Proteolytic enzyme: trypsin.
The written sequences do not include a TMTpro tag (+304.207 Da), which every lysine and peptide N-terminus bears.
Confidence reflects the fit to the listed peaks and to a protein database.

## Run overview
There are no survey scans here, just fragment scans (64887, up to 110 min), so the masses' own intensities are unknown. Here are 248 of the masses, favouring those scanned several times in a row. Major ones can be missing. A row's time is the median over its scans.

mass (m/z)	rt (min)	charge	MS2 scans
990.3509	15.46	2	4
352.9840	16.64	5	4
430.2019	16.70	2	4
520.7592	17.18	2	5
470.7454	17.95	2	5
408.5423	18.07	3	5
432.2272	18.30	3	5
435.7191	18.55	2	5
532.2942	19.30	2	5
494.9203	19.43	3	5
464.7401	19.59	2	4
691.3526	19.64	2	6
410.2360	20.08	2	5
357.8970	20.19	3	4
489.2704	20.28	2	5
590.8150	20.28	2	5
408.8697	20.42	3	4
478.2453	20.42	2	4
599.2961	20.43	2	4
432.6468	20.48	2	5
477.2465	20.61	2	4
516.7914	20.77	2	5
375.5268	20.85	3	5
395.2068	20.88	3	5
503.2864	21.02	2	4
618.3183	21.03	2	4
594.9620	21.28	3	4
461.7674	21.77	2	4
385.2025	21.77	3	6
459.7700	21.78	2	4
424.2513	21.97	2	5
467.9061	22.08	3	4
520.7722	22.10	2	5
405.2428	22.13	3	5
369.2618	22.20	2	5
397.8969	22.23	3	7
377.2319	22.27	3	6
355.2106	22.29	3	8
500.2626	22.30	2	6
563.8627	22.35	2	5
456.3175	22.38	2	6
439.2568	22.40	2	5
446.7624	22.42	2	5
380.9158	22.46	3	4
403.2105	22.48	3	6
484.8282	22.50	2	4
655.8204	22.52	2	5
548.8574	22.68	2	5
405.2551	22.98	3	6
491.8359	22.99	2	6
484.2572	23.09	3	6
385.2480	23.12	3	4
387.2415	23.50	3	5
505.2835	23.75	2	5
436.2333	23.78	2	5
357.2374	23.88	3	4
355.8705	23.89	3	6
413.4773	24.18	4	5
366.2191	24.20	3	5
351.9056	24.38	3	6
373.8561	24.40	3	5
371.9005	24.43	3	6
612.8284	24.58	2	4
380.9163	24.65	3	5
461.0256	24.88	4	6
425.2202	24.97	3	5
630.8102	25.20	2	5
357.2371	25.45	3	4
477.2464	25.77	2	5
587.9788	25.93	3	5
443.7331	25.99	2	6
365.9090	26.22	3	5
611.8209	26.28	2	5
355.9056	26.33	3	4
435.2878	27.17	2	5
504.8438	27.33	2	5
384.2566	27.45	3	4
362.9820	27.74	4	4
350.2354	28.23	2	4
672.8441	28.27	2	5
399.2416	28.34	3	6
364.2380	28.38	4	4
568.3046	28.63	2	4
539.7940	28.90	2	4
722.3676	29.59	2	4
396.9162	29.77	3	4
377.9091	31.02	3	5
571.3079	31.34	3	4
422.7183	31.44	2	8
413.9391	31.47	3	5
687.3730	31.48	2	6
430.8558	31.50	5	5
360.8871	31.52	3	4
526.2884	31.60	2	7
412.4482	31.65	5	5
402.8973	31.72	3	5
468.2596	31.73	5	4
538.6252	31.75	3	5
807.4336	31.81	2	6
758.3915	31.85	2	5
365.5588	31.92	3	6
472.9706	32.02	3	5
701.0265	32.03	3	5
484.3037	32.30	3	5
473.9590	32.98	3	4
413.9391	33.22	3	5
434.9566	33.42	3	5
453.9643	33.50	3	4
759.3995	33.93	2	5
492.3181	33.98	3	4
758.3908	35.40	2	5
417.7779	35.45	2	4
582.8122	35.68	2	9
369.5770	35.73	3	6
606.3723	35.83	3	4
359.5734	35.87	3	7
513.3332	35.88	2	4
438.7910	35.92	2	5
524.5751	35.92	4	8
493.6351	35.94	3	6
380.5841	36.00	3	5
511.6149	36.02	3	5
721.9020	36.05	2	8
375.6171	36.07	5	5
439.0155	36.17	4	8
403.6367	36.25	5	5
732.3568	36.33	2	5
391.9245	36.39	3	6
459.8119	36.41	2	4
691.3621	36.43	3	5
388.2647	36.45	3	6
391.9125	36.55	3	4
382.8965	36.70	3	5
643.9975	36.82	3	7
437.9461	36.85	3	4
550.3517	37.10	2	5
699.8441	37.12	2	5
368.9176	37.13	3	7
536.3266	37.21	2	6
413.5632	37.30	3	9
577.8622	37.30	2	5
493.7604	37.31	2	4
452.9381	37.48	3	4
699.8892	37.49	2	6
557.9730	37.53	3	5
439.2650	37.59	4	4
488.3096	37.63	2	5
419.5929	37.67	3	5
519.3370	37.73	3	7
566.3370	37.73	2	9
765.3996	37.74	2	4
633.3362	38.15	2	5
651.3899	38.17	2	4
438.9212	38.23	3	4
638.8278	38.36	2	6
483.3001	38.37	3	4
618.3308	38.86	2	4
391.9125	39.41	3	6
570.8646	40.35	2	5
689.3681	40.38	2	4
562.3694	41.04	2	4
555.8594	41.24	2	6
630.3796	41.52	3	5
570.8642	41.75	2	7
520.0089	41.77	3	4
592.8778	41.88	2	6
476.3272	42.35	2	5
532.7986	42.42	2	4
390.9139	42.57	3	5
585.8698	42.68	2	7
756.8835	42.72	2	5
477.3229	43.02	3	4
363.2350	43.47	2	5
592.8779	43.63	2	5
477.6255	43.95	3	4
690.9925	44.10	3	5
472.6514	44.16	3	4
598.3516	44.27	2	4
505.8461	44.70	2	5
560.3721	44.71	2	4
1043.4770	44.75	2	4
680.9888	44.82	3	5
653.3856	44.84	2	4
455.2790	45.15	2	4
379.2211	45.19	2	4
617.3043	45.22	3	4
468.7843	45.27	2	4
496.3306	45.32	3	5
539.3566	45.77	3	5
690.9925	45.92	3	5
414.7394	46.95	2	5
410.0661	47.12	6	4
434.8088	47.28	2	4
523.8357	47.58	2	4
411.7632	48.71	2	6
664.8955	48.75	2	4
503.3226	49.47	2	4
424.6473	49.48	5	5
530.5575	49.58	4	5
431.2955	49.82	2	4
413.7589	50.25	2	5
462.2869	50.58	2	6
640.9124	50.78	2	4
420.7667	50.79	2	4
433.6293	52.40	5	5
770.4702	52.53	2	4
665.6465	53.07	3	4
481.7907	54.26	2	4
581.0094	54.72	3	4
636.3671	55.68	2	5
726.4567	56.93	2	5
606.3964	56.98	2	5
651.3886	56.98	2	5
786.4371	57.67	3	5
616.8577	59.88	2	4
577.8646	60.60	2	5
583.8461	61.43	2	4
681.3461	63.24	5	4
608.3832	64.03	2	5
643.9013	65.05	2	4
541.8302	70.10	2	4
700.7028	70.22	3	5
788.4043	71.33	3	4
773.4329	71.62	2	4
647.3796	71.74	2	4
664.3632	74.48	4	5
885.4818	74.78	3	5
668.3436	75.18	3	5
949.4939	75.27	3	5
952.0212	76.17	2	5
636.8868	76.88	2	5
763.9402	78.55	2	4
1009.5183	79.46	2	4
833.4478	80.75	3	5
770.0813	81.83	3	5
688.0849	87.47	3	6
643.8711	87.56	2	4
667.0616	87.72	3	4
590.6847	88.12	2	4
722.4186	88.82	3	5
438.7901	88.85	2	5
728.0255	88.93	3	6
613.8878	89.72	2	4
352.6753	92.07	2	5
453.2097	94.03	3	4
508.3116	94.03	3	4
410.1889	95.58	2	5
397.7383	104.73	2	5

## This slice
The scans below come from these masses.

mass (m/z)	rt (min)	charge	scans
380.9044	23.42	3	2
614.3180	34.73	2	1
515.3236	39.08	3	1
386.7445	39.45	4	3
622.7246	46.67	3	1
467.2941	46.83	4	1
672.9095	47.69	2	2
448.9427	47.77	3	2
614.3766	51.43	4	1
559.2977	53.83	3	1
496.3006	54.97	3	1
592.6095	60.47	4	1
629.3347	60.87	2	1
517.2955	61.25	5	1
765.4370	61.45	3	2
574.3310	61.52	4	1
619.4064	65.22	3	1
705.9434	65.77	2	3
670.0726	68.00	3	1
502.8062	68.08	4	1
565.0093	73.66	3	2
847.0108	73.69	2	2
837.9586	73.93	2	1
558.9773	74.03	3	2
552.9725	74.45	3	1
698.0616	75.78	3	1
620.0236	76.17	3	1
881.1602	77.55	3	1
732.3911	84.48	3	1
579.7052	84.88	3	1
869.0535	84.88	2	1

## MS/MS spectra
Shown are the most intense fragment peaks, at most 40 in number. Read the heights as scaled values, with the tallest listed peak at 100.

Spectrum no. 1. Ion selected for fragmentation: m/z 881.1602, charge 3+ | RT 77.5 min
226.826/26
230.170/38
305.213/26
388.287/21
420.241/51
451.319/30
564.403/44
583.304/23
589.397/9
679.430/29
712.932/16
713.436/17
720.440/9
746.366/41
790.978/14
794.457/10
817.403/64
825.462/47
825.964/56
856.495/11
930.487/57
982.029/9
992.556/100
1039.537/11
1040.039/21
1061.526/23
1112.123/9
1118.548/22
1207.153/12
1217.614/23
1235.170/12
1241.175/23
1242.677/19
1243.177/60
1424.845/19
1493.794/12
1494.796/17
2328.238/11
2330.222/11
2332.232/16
Interpreted peaks: 305.213 (tag ion), 420.241 (b1), 451.319 (y1), 564.403 (y2), 583.304 (b2), 589.397 (int(GVK)), 679.430 (y3), 712.932 (y7²⁺), 713.436 (y7²⁺ 13C), 720.440 (int(MGVK)), 746.366 (b3), 790.978 (y9²⁺), 794.457 (y4), 817.403 (b4), 825.462 (b9²⁺), 825.964 (b9²⁺ 13C), 856.495 (y10²⁺), 930.487 (b5), 982.029 (b12²⁺), 992.556 (y6), 1039.537 (b13²⁺), 1040.039 (b13²⁺ 13C), 1061.526 (b6), 1118.548 (b7), 1217.614 (b8), 1424.845 (y7)
Peptide: DYYAIMGVKPTDDLK
Est. probability: 99%

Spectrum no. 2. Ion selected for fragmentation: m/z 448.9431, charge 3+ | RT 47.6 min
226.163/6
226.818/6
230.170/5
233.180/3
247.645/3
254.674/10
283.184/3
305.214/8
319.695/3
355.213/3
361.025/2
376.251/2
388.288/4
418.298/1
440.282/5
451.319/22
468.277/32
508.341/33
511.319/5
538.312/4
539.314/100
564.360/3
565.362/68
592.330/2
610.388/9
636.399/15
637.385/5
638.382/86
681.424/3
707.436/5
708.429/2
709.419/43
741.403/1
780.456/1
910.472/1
Interpreted peaks: 226.163 (y1²⁺), 254.674 (y2²⁺), 283.184 (y3²⁺), 305.214 (tag ion), 440.282 (a1), 451.319 (y1), 468.277 (b1), 508.341 (y2), 511.319 (a2), 539.314 (b2), 565.362 (y3), 610.388 (a3), 636.399 (y4), 638.382 (b3), 681.424 (a4), 707.436 (y5), 709.419 (b4), 780.456 (b5)
Peptide: YAVAAGGK
Est. probability: 99%

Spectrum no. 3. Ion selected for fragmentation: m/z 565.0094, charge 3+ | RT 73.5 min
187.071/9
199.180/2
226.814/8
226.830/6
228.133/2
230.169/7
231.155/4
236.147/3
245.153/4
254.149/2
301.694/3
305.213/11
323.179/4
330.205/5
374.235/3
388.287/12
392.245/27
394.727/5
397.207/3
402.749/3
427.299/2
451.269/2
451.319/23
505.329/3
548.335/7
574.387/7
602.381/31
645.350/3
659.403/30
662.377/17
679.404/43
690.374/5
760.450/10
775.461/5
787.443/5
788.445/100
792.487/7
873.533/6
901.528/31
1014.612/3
Interpreted peaks: 187.071 (int(GE)), 228.133 (int(IN)), 305.213 (tag ion), 392.245 (b1), 397.207 (int(PIGE)), 451.319 (y1), 548.335 (y2-NH3), 574.387 (a3), 602.381 (b3), 659.403 (b4), 662.377 (y3-NH3), 679.404 (y3), 760.450 (a5), 775.461 (y4-NH3), 788.445 (b5), 792.487 (y4), 873.533 (a6), 901.528 (b6), 1014.612 (b7)
Peptide: SPIGELINNK
Est. probability: 99%

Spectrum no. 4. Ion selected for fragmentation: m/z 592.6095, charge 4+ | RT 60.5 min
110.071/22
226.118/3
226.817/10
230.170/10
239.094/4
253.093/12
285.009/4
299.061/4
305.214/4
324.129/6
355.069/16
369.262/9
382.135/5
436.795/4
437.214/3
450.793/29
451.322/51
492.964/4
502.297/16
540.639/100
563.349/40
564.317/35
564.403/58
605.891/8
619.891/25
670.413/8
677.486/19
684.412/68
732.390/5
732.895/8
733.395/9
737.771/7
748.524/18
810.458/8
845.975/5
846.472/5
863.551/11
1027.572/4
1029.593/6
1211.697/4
Interpreted peaks: 110.071 (immonium H), 226.118 (int(PQ)), 253.093 (int(HD)), 305.214 (tag ion), 324.129 (int(HDA)), 369.262 (b1²⁺), 382.135 (int(EHD)), 437.214 (int(HDAI)), 450.793 (b2²⁺), 451.322 (y1), 502.297 (b7³⁺), 540.639 (b8³⁺), 563.349 (b4²⁺), 564.317 (b9³⁺), 564.403 (y2), 619.891 (b5²⁺), 677.486 (y3), 684.412 (b6²⁺), 748.524 (y4), 810.458 (b8²⁺), 845.975 (b9²⁺), 846.472 (b9²⁺ 13C), 863.551 (y5)
Peptide: KYPQLEHDAIIK
Est. probability: 99%

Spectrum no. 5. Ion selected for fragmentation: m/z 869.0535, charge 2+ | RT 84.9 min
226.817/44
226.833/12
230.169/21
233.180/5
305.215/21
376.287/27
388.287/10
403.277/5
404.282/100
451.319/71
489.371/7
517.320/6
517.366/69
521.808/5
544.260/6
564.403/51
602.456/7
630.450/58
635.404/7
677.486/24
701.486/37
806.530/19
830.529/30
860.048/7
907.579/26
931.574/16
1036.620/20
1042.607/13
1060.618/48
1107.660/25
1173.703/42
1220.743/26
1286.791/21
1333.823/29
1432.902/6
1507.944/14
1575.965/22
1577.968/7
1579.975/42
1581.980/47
Interpreted peaks: 305.215 (tag ion), 376.287 (a1), 404.282 (b1), 451.319 (y1), 489.371 (a2), 517.366 (b2), 564.403 (y2), 602.456 (a3), 630.450 (b3), 677.486 (y3), 701.486 (b4), 806.530 (y4), 830.529 (b5), 860.048 (precursor-H2O²⁺), 907.579 (y5), 931.574 (b6), 1036.620 (y6), 1042.607 (b7-H2O), 1060.618 (b7), 1107.660 (y7), 1173.703 (b8), 1220.743 (y8), 1286.791 (b9), 1333.823 (y9)
Peptide: VILAETEILK
Est. probability: 99%

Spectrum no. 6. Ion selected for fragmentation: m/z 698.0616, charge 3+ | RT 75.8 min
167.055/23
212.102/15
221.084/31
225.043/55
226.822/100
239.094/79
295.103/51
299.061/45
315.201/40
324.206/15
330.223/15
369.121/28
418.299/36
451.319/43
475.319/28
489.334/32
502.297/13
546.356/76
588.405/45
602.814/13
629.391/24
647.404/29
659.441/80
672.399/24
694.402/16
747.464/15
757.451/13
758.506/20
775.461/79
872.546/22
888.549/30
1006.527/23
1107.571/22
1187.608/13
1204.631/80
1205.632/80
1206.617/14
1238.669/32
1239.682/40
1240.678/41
Interpreted peaks: 418.299 (b1), 475.319 (b2), 502.297 (y4), 546.356 (b3), 602.814 (y11²⁺), 629.391 (b4-H2O), 647.404 (b4), 672.399 (y6), 747.464 (a5), 757.451 (b5-H2O), 775.461 (b5), 888.549 (b6), 1006.527 (y9), 1107.571 (y10), 1187.608 (y11-NH3), 1204.631 (y11), 1205.632 (y11 13C), 1239.682 (b10-H2O), 1240.678 (b10-NH3)
Peptide: LGATQLPTGNYAVVIDR
Est. probability: 99%
Probably mixed in: ALVAVNLASEEPYHNALNEK (4+), giving 451.319 (y1), 489.334 (b2), 588.405 (b3), 659.441 (b4), 694.402 (y3), 758.506 (b5), 872.546 (b6)

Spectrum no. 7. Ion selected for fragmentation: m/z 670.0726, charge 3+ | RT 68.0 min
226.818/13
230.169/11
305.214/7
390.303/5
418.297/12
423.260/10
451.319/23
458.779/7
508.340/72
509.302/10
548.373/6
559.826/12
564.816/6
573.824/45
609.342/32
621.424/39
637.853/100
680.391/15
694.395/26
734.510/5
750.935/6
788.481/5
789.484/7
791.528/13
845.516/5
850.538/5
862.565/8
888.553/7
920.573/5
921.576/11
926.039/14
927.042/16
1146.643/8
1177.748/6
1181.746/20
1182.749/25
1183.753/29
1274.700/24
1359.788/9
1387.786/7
Interpreted peaks: 305.214 (tag ion), 423.260 (b5²⁺), 451.319 (y1), 458.779 (b6²⁺), 508.340 (y2), 509.302 (b7²⁺), 564.816 (b8-H2O²⁺), 573.824 (b8²⁺), 609.342 (b9²⁺), 621.424 (y3), 637.853 (b10²⁺), 694.395 (b11²⁺), 734.510 (y4), 750.935 (b12²⁺), 791.528 (y5), 845.516 (b5), 862.565 (y6), 1146.643 (b8), 1274.700 (b10), 1359.788 (a11), 1387.786 (b11)
Peptide: RAIAEATEAGLLGK
Est. probability: 99%

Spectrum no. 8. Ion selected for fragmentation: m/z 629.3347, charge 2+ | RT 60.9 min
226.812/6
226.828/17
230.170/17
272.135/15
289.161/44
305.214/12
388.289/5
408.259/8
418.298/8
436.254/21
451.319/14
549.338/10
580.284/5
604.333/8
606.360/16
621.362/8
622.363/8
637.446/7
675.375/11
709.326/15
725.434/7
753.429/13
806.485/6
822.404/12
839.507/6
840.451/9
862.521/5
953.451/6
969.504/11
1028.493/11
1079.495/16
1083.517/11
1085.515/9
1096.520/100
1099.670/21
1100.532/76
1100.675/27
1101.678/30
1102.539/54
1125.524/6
Interpreted peaks: 272.135 (y2-NH3), 289.161 (y2), 305.214 (tag ion), 408.259 (a1), 436.254 (b1), 549.338 (b2), 606.360 (b3), 709.326 (y6), 725.434 (a4), 753.429 (b4), 822.404 (y7), 969.504 (b6)
Peptide: MLGFSENR
Est. probability: 99%

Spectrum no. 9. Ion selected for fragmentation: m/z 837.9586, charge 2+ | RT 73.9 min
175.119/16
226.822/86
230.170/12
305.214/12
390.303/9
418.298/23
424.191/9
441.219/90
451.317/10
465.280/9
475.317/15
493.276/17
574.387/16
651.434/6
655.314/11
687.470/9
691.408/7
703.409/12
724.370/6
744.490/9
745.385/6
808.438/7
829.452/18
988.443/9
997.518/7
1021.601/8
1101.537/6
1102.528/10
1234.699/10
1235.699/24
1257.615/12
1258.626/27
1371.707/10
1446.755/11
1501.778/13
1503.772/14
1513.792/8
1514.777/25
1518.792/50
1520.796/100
Interpreted peaks: 175.119 (y1), 305.214 (tag ion), 390.303 (a1), 418.298 (b1), 424.191 (y3-NH3), 441.219 (y3), 475.317 (b2), 574.387 (b3), 655.314 (y5), 687.470 (b4), 744.490 (b5), 829.452 (precursor-NH3²⁺), 988.443 (y8), 1101.537 (y9), 1234.699 (b9), 1257.615 (y11)
Peptide: LGVLGFEVDHER
Est. probability: 99%

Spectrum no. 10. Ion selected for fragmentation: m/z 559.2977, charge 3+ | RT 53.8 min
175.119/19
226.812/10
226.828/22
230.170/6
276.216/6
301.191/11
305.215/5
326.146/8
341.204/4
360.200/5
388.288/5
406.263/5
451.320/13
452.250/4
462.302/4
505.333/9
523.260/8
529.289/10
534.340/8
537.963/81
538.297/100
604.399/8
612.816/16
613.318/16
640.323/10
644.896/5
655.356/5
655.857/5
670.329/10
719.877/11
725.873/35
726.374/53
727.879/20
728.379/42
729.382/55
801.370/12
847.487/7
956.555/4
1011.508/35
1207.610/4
Interpreted peaks: 175.119 (y1), 305.215 (tag ion), 360.200 (y3), 452.250 (b1), 523.260 (y4), 537.963 (precursor-CH4SO³⁺), 538.297 (precursor-CH4SO³⁺ 13C), 612.816 (y10²⁺), 613.318 (y10²⁺ 13C), 670.329 (y5), 801.370 (y6), 1011.508 (y8), 1207.610 (y10-NH3)
Peptide: M(ox)GRPLMFYGQR
Est. probability: 99%

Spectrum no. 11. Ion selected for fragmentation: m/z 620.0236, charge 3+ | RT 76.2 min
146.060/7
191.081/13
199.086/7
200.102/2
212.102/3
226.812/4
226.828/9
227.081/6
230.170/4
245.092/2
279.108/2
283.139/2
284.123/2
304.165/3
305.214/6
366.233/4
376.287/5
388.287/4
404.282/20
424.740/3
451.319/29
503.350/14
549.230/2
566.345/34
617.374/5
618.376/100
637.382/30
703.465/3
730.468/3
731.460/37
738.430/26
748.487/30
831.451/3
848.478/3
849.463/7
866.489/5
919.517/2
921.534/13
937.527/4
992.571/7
Interpreted peaks: no ion series assigned
Peptide: unidentified

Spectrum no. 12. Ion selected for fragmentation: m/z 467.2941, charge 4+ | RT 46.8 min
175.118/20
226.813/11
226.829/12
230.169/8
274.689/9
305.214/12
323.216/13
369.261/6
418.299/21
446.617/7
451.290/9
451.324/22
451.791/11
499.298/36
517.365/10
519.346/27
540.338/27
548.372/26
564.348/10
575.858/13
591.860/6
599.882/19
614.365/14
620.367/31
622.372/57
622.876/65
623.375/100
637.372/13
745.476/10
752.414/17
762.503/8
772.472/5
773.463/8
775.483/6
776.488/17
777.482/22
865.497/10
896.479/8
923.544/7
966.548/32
Interpreted peaks: 274.689 (y2²⁺), 305.214 (tag ion), 323.216 (y3²⁺), 369.261 (b1²⁺), 451.324 (y1), 540.338 (b4²⁺), 548.372 (y2), 575.858 (b5²⁺)
Peptide: KINDAAPPK
Est. probability: 99%

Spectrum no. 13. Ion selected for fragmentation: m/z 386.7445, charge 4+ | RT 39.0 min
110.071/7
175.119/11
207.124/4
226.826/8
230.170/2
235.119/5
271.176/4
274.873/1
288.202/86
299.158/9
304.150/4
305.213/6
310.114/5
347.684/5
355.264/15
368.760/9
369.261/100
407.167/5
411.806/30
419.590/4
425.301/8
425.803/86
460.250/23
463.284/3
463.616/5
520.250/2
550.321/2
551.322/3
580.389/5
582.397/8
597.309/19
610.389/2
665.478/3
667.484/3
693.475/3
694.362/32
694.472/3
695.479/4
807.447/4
Interpreted peaks: 110.071 (immonium H), 175.119 (y1), 207.124 (int(PH-CO)), 235.119 (int(PH)), 271.176 (y2-NH3), 288.202 (y2), 299.158 (y5²⁺), 305.213 (tag ion), 310.114 (int(HGD)), 347.684 (y6²⁺), 369.261 (b1²⁺), 407.167 (int(PHGD)), 419.590 (b6³⁺), 425.803 (b2²⁺), 460.250 (y4), 520.250 (int(PHGDI)), 597.309 (y5), 694.362 (y6), 807.447 (y7)
Peptide: KIPHGDIR
Est. probability: 99%

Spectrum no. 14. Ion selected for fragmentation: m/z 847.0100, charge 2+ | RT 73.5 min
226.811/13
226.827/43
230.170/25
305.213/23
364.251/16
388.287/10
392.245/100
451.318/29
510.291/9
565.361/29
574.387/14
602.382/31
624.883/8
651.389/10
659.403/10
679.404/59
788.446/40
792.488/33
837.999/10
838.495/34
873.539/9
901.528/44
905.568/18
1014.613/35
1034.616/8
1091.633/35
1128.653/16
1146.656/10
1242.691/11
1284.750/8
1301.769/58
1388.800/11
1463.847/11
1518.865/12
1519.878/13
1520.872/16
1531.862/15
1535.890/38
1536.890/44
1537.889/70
Same neutral mass as scan 3, in a different charge state and at about the same time. Recurring here: scan 3's b3, b4, b5, b6, b7, y1, y3 and y4.
Interpreted peaks: 305.213 (tag ion), 364.251 (a1), 392.245 (b1), 451.318 (y1), 510.291 (int(PIGEL)), 565.361 (y2), 574.387 (a3), 602.382 (b3), 651.389 (y9²⁺), 659.403 (b4), 679.404 (y3), 788.446 (b5), 792.488 (y4), 837.999 (precursor-H2O²⁺), 838.495 (precursor-NH3²⁺), 873.539 (a6), 901.528 (b6), 905.568 (y5), 1014.613 (b7), 1034.616 (y6), 1091.633 (y7), 1128.653 (b8), 1242.691 (b9), 1284.750 (y9-NH3), 1301.769 (y9)
Peptide: SPIGELINNK
Est. probability: 99%

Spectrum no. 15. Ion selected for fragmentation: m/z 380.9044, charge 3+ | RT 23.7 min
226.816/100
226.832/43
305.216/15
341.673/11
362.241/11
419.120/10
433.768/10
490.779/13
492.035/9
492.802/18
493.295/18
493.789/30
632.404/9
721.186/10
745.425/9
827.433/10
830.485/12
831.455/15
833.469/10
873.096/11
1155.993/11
Interpreted peaks: no ion series assigned
Peptide: no peptide assigned

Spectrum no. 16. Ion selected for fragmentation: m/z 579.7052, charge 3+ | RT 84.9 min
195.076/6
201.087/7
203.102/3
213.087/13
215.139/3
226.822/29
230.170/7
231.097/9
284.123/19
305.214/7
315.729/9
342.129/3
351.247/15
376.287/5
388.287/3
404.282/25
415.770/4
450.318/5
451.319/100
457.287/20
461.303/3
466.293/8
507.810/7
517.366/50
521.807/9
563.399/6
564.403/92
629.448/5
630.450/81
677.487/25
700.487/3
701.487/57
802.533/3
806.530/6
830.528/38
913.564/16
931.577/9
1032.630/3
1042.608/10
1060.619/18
Same neutral mass as scan 5, in a different charge state and at about the same time. Recurring here: that scan's b4, b5, b6, b7, y1, y2, y3 and y4.
Interpreted peaks: 201.087 (int(AE)), 203.102 (int(ET-CO)), 213.087 (int(ET-H2O)), 231.097 (int(ET)), 305.214 (tag ion), 376.287 (a1), 404.282 (b1), 451.319 (y1), 517.366 (b2), 564.403 (y2), 630.450 (b3), 677.487 (y3), 701.487 (b4), 802.533 (a5), 806.530 (y4), 830.528 (b5), 913.564 (b6-H2O), 931.577 (b6), 1032.630 (a7), 1042.608 (b7-H2O), 1060.619 (b7)
Peptide: VILAETEILK
Est. probability: 99%

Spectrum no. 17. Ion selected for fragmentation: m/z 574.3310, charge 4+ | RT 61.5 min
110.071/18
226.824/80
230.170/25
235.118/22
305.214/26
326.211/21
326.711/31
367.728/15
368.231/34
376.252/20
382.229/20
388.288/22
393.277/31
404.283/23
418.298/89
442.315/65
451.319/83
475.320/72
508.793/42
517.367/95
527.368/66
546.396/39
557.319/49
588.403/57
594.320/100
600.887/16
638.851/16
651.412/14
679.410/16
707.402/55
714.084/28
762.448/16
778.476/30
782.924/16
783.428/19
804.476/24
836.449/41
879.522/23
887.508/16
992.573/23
Interpreted peaks: 110.071 (immonium H), 305.214 (tag ion), 418.298 (b1), 451.319 (y1), 508.793 (y7²⁺), 517.367 (b2), 557.319 (y8²⁺), 588.403 (b3), 638.851 (y9²⁺), 778.476 (y5), 804.476 (b5), 879.522 (y6), 887.508 (b6-H2O)
Peptide: LVATDTIYPHTGQAAK
Est. probability: 99%

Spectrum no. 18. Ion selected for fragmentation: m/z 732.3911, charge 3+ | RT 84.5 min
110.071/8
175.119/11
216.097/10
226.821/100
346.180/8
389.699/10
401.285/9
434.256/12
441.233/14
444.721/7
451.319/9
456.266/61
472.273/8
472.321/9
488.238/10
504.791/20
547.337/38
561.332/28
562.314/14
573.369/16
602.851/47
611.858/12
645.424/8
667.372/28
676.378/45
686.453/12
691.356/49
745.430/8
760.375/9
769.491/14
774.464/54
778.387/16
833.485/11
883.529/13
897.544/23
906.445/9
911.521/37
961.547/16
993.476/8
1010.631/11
Interpreted peaks: 175.119 (y1), 401.285 (y3), 434.256 (b1), 472.273 (y8-H2O²⁺), 472.321 (y4), 562.314 (b3), 573.369 (y5), 686.453 (y6), 691.356 (b4), 760.375 (b5-H2O), 769.491 (y7-CH4SO), 778.387 (b5), 833.485 (y7), 897.544 (y8-CH4SO), 906.445 (b6), 961.547 (y8), 993.476 (b7), 1010.631 (y9-CH4SO)
Peptide: EAGESQSQLQM(ox)LTALLR
Est. probability: 99%

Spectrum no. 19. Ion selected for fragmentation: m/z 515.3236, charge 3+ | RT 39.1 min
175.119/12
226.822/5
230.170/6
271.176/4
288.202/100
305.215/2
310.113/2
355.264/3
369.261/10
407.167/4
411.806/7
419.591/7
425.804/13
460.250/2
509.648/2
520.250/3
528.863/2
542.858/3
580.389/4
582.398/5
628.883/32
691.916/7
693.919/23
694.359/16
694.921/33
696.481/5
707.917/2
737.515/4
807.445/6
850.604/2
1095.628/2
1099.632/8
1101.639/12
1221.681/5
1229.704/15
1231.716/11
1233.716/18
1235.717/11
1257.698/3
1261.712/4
The same neutral mass as scan 13, in a different charge state and at about the same time. The peaks in common include that scan's b1²⁺, b2²⁺, y1, y2, y4, y6 and y7.
Interpreted peaks: 175.119 (y1), 271.176 (y2-NH3), 288.202 (y2), 305.215 (tag ion), 310.113 (int(HGD)), 369.261 (b1²⁺), 407.167 (int(PHGD)), 425.804 (b2²⁺), 460.250 (y4), 509.648 (precursor-NH3³⁺), 520.250 (int(PHGDI)), 542.858 (b4²⁺), 628.883 (b6²⁺), 694.359 (y6), 737.515 (b1), 807.445 (y7), 850.604 (b2)
Peptide: KIPHGDIR
Est. probability: 95%

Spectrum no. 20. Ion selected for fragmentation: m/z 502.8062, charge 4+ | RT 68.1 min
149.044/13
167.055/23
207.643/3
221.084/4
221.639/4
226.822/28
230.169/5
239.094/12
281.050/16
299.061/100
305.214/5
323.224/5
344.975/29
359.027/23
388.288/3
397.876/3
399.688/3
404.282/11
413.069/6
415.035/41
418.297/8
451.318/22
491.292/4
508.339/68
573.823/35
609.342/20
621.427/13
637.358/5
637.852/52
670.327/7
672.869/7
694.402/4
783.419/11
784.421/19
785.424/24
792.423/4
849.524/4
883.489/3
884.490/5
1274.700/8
The same neutral mass as scan 7, at another charge and at about the same time. The peaks in common include scan 7's b8²⁺, b9²⁺, b10, b10²⁺, y1, y2 and y3.
Interpreted peaks: 305.214 (tag ion), 323.224 (b3²⁺), 451.318 (y1), 508.339 (y2), 573.823 (b8²⁺), 609.342 (b9²⁺), 621.427 (y3), 637.852 (b10²⁺), 1274.700 (b10)
Peptide: RAIAEATEAGLLGK
Est. probability: 99%

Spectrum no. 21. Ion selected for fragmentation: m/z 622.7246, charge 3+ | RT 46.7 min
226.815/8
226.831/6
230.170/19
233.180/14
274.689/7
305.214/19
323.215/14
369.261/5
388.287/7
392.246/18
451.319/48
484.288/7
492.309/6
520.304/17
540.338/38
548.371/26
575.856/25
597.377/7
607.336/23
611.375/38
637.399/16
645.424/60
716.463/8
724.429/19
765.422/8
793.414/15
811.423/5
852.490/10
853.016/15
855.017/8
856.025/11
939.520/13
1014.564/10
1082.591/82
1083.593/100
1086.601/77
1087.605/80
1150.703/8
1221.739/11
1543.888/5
The same neutral mass as scan 12, in a different charge state and at about the same time. Recurring here: scan 12's b1²⁺, b4²⁺, b5²⁺, y1, y2, y2²⁺ and y3²⁺.
Interpreted peaks: 274.689 (y2²⁺), 305.214 (tag ion), 323.215 (y3²⁺), 369.261 (b1²⁺), 451.319 (y1), 540.338 (b4²⁺), 548.371 (y2), 575.856 (b5²⁺), 611.375 (b6²⁺), 645.424 (y3), 716.463 (y4), 1150.703 (b5), 1221.739 (b6)
Peptide: KINDAAPPK
Est. probability: 99%

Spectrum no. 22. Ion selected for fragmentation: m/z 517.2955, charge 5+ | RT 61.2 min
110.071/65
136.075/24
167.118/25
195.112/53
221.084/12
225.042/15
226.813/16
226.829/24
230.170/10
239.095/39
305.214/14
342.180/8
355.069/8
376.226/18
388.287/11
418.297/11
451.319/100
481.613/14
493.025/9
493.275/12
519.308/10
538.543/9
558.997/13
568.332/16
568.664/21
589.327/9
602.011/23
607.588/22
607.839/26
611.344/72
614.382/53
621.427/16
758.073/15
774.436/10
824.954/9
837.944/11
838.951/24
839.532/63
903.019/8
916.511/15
Interpreted peaks: 110.071 (immonium H), 136.075 (immonium Y), 305.214 (tag ion), 376.226 (y3²⁺), 451.319 (y1), 481.613 (b7³⁺), 519.308 (b8³⁺), 568.332 (b9³⁺), 568.664 (b9³⁺ 13C), 611.344 (b10³⁺), 614.382 (y2), 916.511 (b10²⁺)
Peptide: GKTFRDELFEHYK
Est. probability: 50%
Alternative assignments: other (prob. 50%)

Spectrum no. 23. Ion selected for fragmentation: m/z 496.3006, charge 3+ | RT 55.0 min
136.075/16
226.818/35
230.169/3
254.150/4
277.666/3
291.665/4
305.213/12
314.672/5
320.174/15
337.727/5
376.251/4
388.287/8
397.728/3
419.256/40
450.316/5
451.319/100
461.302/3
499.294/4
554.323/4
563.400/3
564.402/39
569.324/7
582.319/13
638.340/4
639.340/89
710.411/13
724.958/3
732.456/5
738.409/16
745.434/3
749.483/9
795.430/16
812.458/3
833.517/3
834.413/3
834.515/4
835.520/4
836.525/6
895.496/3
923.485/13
Interpreted peaks: 136.075 (immonium Y), 305.213 (tag ion), 419.256 (b1), 451.319 (y1), 554.323 (a2), 564.402 (y2), 582.319 (b2), 639.340 (b3), 710.411 (a4), 732.456 (y4-NH3), 738.409 (b4), 749.483 (y4), 795.430 (b5), 895.496 (a6), 923.485 (b6)
Peptide: NYGVGQIK
Est. probability: 99%

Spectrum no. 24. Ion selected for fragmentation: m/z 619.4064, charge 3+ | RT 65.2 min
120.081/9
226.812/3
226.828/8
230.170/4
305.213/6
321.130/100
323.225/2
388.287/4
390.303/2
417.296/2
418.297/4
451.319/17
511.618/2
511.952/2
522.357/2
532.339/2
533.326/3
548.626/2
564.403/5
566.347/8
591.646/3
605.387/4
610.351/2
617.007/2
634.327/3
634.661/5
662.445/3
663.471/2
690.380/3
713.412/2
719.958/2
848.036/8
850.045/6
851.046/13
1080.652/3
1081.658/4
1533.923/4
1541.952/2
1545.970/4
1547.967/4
Interpreted peaks: 305.213 (tag ion), 390.303 (a1), 418.297 (b1), 451.319 (y1), 533.326 (b2), 564.403 (y2), 662.445 (y6²⁺), 663.471 (y3), 719.958 (y7²⁺)
Peptide: IDEKVVLK
Est. probability: 90%

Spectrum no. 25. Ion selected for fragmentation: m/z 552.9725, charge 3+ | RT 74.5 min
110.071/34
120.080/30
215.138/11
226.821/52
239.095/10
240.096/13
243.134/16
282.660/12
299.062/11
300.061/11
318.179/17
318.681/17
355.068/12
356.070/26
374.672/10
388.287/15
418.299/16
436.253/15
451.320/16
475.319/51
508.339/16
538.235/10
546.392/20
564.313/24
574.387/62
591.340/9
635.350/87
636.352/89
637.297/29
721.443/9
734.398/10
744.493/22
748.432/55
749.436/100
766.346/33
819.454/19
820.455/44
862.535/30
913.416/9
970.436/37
Relative to scan 9, this peptide measures about 18.01 Da lighter. Recurring here: scan 9's b1, b2, b3 and b5. Moved by the same mass: that scan's y8 to 970.436.
Interpreted peaks: 110.071 (immonium H), 120.080 (immonium F), 318.179 (int(LGF)), 374.672 (y6-H2O²⁺), 418.299 (b1), 475.319 (b2), 538.235 (y4), 546.392 (a3), 574.387 (b3), 744.493 (b5), 766.346 (y6), 913.416 (y7), 970.436 (y8)
Peptide: LGVLGFEVD(-h2o)HER
Est. probability: 60%
Alternative assignments: LGVLGFEVDHE(-h2o)R (prob. 25%); other (prob. 15%)
The fragments leave the site open.

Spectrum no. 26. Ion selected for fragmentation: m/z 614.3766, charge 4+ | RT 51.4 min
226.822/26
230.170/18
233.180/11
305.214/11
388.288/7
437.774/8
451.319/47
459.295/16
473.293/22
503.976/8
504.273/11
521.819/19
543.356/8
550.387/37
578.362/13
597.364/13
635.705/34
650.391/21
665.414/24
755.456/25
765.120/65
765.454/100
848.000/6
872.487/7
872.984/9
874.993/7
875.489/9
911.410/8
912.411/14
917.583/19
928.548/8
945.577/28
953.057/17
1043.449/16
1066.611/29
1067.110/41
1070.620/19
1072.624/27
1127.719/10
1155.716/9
Interpreted peaks: 305.214 (tag ion), 437.774 (b6²⁺), 451.319 (y1), 473.293 (b7²⁺), 503.976 (y8³⁺), 521.819 (b8²⁺), 543.356 (b2-NH3), 550.387 (y2), 578.362 (b9²⁺), 597.364 (b12³⁺), 635.705 (b13³⁺), 650.391 (y6²⁺), 665.414 (y3), 755.456 (y8²⁺), 848.000 (y11²⁺), 917.583 (a7), 928.548 (b7-NH3), 945.577 (b7), 953.057 (b13²⁺), 1127.719 (a9), 1155.716 (b9)
Peptide: RVVTGGAPISKDDVK
Est. probability: 99%

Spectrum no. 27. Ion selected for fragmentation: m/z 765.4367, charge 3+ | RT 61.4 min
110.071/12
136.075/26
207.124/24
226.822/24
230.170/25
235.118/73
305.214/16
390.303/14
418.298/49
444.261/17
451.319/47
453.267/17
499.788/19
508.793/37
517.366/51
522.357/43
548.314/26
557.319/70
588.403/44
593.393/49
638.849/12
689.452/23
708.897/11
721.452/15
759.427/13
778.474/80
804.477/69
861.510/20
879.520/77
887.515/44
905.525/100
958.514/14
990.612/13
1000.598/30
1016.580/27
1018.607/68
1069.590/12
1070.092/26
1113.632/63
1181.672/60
Same neutral mass as scan 17, in a different charge state and at about the same time. The peaks in common include scan 17's b3, b5, y1, y5, y6, y7²⁺, y8²⁺ and y9²⁺.
Interpreted peaks: 110.071 (immonium H), 136.075 (immonium Y), 207.124 (int(PH-CO)), 235.118 (int(PH)), 305.214 (tag ion), 390.303 (a1), 418.298 (b1), 451.319 (y1), 499.788 (y7-H2O²⁺), 508.793 (y7²⁺), 517.366 (b2), 522.357 (y2), 548.314 (y8-H2O²⁺), 557.319 (y8²⁺), 588.403 (b3), 593.393 (y3), 638.849 (y9²⁺), 689.452 (b4), 721.452 (y4), 759.427 (precursor-H2O³⁺), 778.474 (y5), 804.477 (b5), 861.510 (y6-H2O), 879.520 (y6), 887.515 (b6-H2O), 905.525 (b6), 990.612 (a7), 1000.598 (b7-H2O), 1016.580 (y7), 1018.607 (b7), 1113.632 (y8), 1181.672 (b8)
Peptide: LVATDTIYPHTGQAAK
Est. probability: 99%

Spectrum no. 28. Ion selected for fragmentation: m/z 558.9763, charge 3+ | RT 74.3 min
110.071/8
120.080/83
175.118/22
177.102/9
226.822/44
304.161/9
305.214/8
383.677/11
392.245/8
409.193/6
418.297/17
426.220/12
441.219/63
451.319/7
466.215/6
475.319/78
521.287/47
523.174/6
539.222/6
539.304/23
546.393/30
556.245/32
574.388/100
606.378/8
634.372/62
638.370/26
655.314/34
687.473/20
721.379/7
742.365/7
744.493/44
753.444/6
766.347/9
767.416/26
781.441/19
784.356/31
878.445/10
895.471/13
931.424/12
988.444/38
Same neutral mass as scan 9, at another charge and at about the same time. Shared peaks include scan 9's b2, b3, b4, b5, y1, y3, y5 and y8.
Interpreted peaks: 110.071 (immonium H), 120.080 (immonium F), 175.118 (y1), 304.161 (y2), 305.214 (tag ion), 383.677 (y6-H2O²⁺), 418.297 (b1), 441.219 (y3), 466.215 (y7²⁺), 475.319 (b2), 539.222 (y4-NH3), 546.393 (a3), 556.245 (y4), 574.388 (b3), 655.314 (y5), 687.473 (b4), 744.493 (b5), 766.347 (y6-H2O), 784.356 (y6), 931.424 (y7), 988.444 (y8)
Peptide: LGVLGFEVDHER
Est. probability: 99%

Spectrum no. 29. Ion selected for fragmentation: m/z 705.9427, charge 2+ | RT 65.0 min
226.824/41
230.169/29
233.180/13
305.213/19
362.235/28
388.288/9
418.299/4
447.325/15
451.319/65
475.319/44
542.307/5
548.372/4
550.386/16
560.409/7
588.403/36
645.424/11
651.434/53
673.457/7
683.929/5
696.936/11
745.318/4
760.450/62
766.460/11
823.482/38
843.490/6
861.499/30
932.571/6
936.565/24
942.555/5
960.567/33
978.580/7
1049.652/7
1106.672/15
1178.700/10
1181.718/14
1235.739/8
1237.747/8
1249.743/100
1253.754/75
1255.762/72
Interpreted peaks: 305.213 (tag ion), 362.235 (b1), 447.325 (a2), 451.319 (y1), 475.319 (b2), 550.386 (y2), 560.409 (a3), 588.403 (b3), 645.424 (b4), 651.434 (y3), 696.936 (precursor-H2O²⁺), 760.450 (b5), 766.460 (y4), 823.482 (y5), 843.490 (b6-H2O), 861.499 (b6), 932.571 (a7), 936.565 (y6), 942.555 (b7-H2O), 960.567 (b7), 1049.652 (y7)
Peptide: GLLGDTVK
Est. probability: 99%

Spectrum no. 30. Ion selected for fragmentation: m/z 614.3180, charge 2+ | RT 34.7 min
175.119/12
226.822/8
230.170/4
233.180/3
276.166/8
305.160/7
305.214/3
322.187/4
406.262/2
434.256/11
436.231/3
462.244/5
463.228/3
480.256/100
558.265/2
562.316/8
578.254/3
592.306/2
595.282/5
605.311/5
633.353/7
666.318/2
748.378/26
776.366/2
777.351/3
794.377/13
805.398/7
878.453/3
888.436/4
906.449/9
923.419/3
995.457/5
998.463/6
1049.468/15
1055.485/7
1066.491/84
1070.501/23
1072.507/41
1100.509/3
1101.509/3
Interpreted peaks: 175.119 (y1), 305.160 (y2-NH3), 305.214 (tag ion), 322.187 (y2), 406.262 (a1), 434.256 (b1), 462.244 (y4-H2O), 463.228 (y4-NH3), 480.256 (y4), 562.316 (b2), 578.254 (y5-NH3), 595.282 (y5), 605.311 (precursor-H2O²⁺), 633.353 (b3), 666.318 (y6), 748.378 (b4), 776.366 (y7-H2O), 777.351 (y7-NH3), 794.377 (y7), 805.398 (b5), 878.453 (a6), 888.436 (b6-H2O), 906.449 (b6)
Peptide: EQADGTFR
Est. probability: 99%

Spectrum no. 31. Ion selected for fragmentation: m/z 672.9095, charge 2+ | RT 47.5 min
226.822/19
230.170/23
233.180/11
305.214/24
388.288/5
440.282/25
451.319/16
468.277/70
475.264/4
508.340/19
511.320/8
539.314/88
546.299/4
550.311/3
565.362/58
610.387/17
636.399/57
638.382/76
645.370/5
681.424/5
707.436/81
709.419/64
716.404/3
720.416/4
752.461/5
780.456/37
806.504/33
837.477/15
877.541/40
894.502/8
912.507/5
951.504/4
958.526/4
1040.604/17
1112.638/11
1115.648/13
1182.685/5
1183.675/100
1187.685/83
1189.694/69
The same neutral mass as scan 2, in a different charge state and at about the same time. Recurring here: scan 2's b3, b4, b5, y1, y2, y3, y4 and y5.
Interpreted peaks: 305.214 (tag ion), 440.282 (a1), 451.319 (y1), 468.277 (b1), 508.340 (y2), 511.320 (a2), 539.314 (b2), 565.362 (y3), 610.387 (a3), 636.399 (y4), 638.382 (b3), 681.424 (a4), 707.436 (y5), 709.419 (b4), 752.461 (a5), 780.456 (b5), 806.504 (y6), 837.477 (b6), 877.541 (y7), 894.502 (b7)
Peptide: YAVAAGGK
Est. probability: 99%

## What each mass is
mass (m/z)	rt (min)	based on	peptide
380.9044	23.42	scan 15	unknown
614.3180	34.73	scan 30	EQADGTFR
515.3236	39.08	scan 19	KIPHGDIR
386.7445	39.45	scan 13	KIPHGDIR
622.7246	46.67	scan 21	KINDAAPPK
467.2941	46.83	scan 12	KINDAAPPK
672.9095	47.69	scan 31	YAVAAGGK
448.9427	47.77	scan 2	YAVAAGGK
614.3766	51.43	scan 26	RVVTGGAPISKDDVK
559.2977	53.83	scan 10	M(ox)GRPLMFYGQR
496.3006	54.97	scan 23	NYGVGQIK
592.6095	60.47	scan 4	KYPQLEHDAIIK
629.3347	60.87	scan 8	MLGFSENR
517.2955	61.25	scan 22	GKTFRDELFEHYK (uncertain)
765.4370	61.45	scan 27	LVATDTIYPHTGQAAK
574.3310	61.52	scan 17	LVATDTIYPHTGQAAK
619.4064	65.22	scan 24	IDEKVVLK
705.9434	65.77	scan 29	GLLGDTVK
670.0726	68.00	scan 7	RAIAEATEAGLLGK
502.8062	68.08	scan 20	RAIAEATEAGLLGK
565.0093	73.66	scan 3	SPIGELINNK
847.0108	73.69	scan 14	SPIGELINNK
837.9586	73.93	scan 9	LGVLGFEVDHER
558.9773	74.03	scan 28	LGVLGFEVDHER
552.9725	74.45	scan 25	LGVLGFEVD(-h2o)HER (site uncertain)
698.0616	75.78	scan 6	LGATQLPTGNYAVVIDR
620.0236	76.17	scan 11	unknown
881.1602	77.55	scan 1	DYYAIMGVKPTDDLK
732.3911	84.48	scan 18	EAGESQSQLQM(ox)LTALLR
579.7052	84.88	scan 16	VILAETEILK
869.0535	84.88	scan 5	VILAETEILK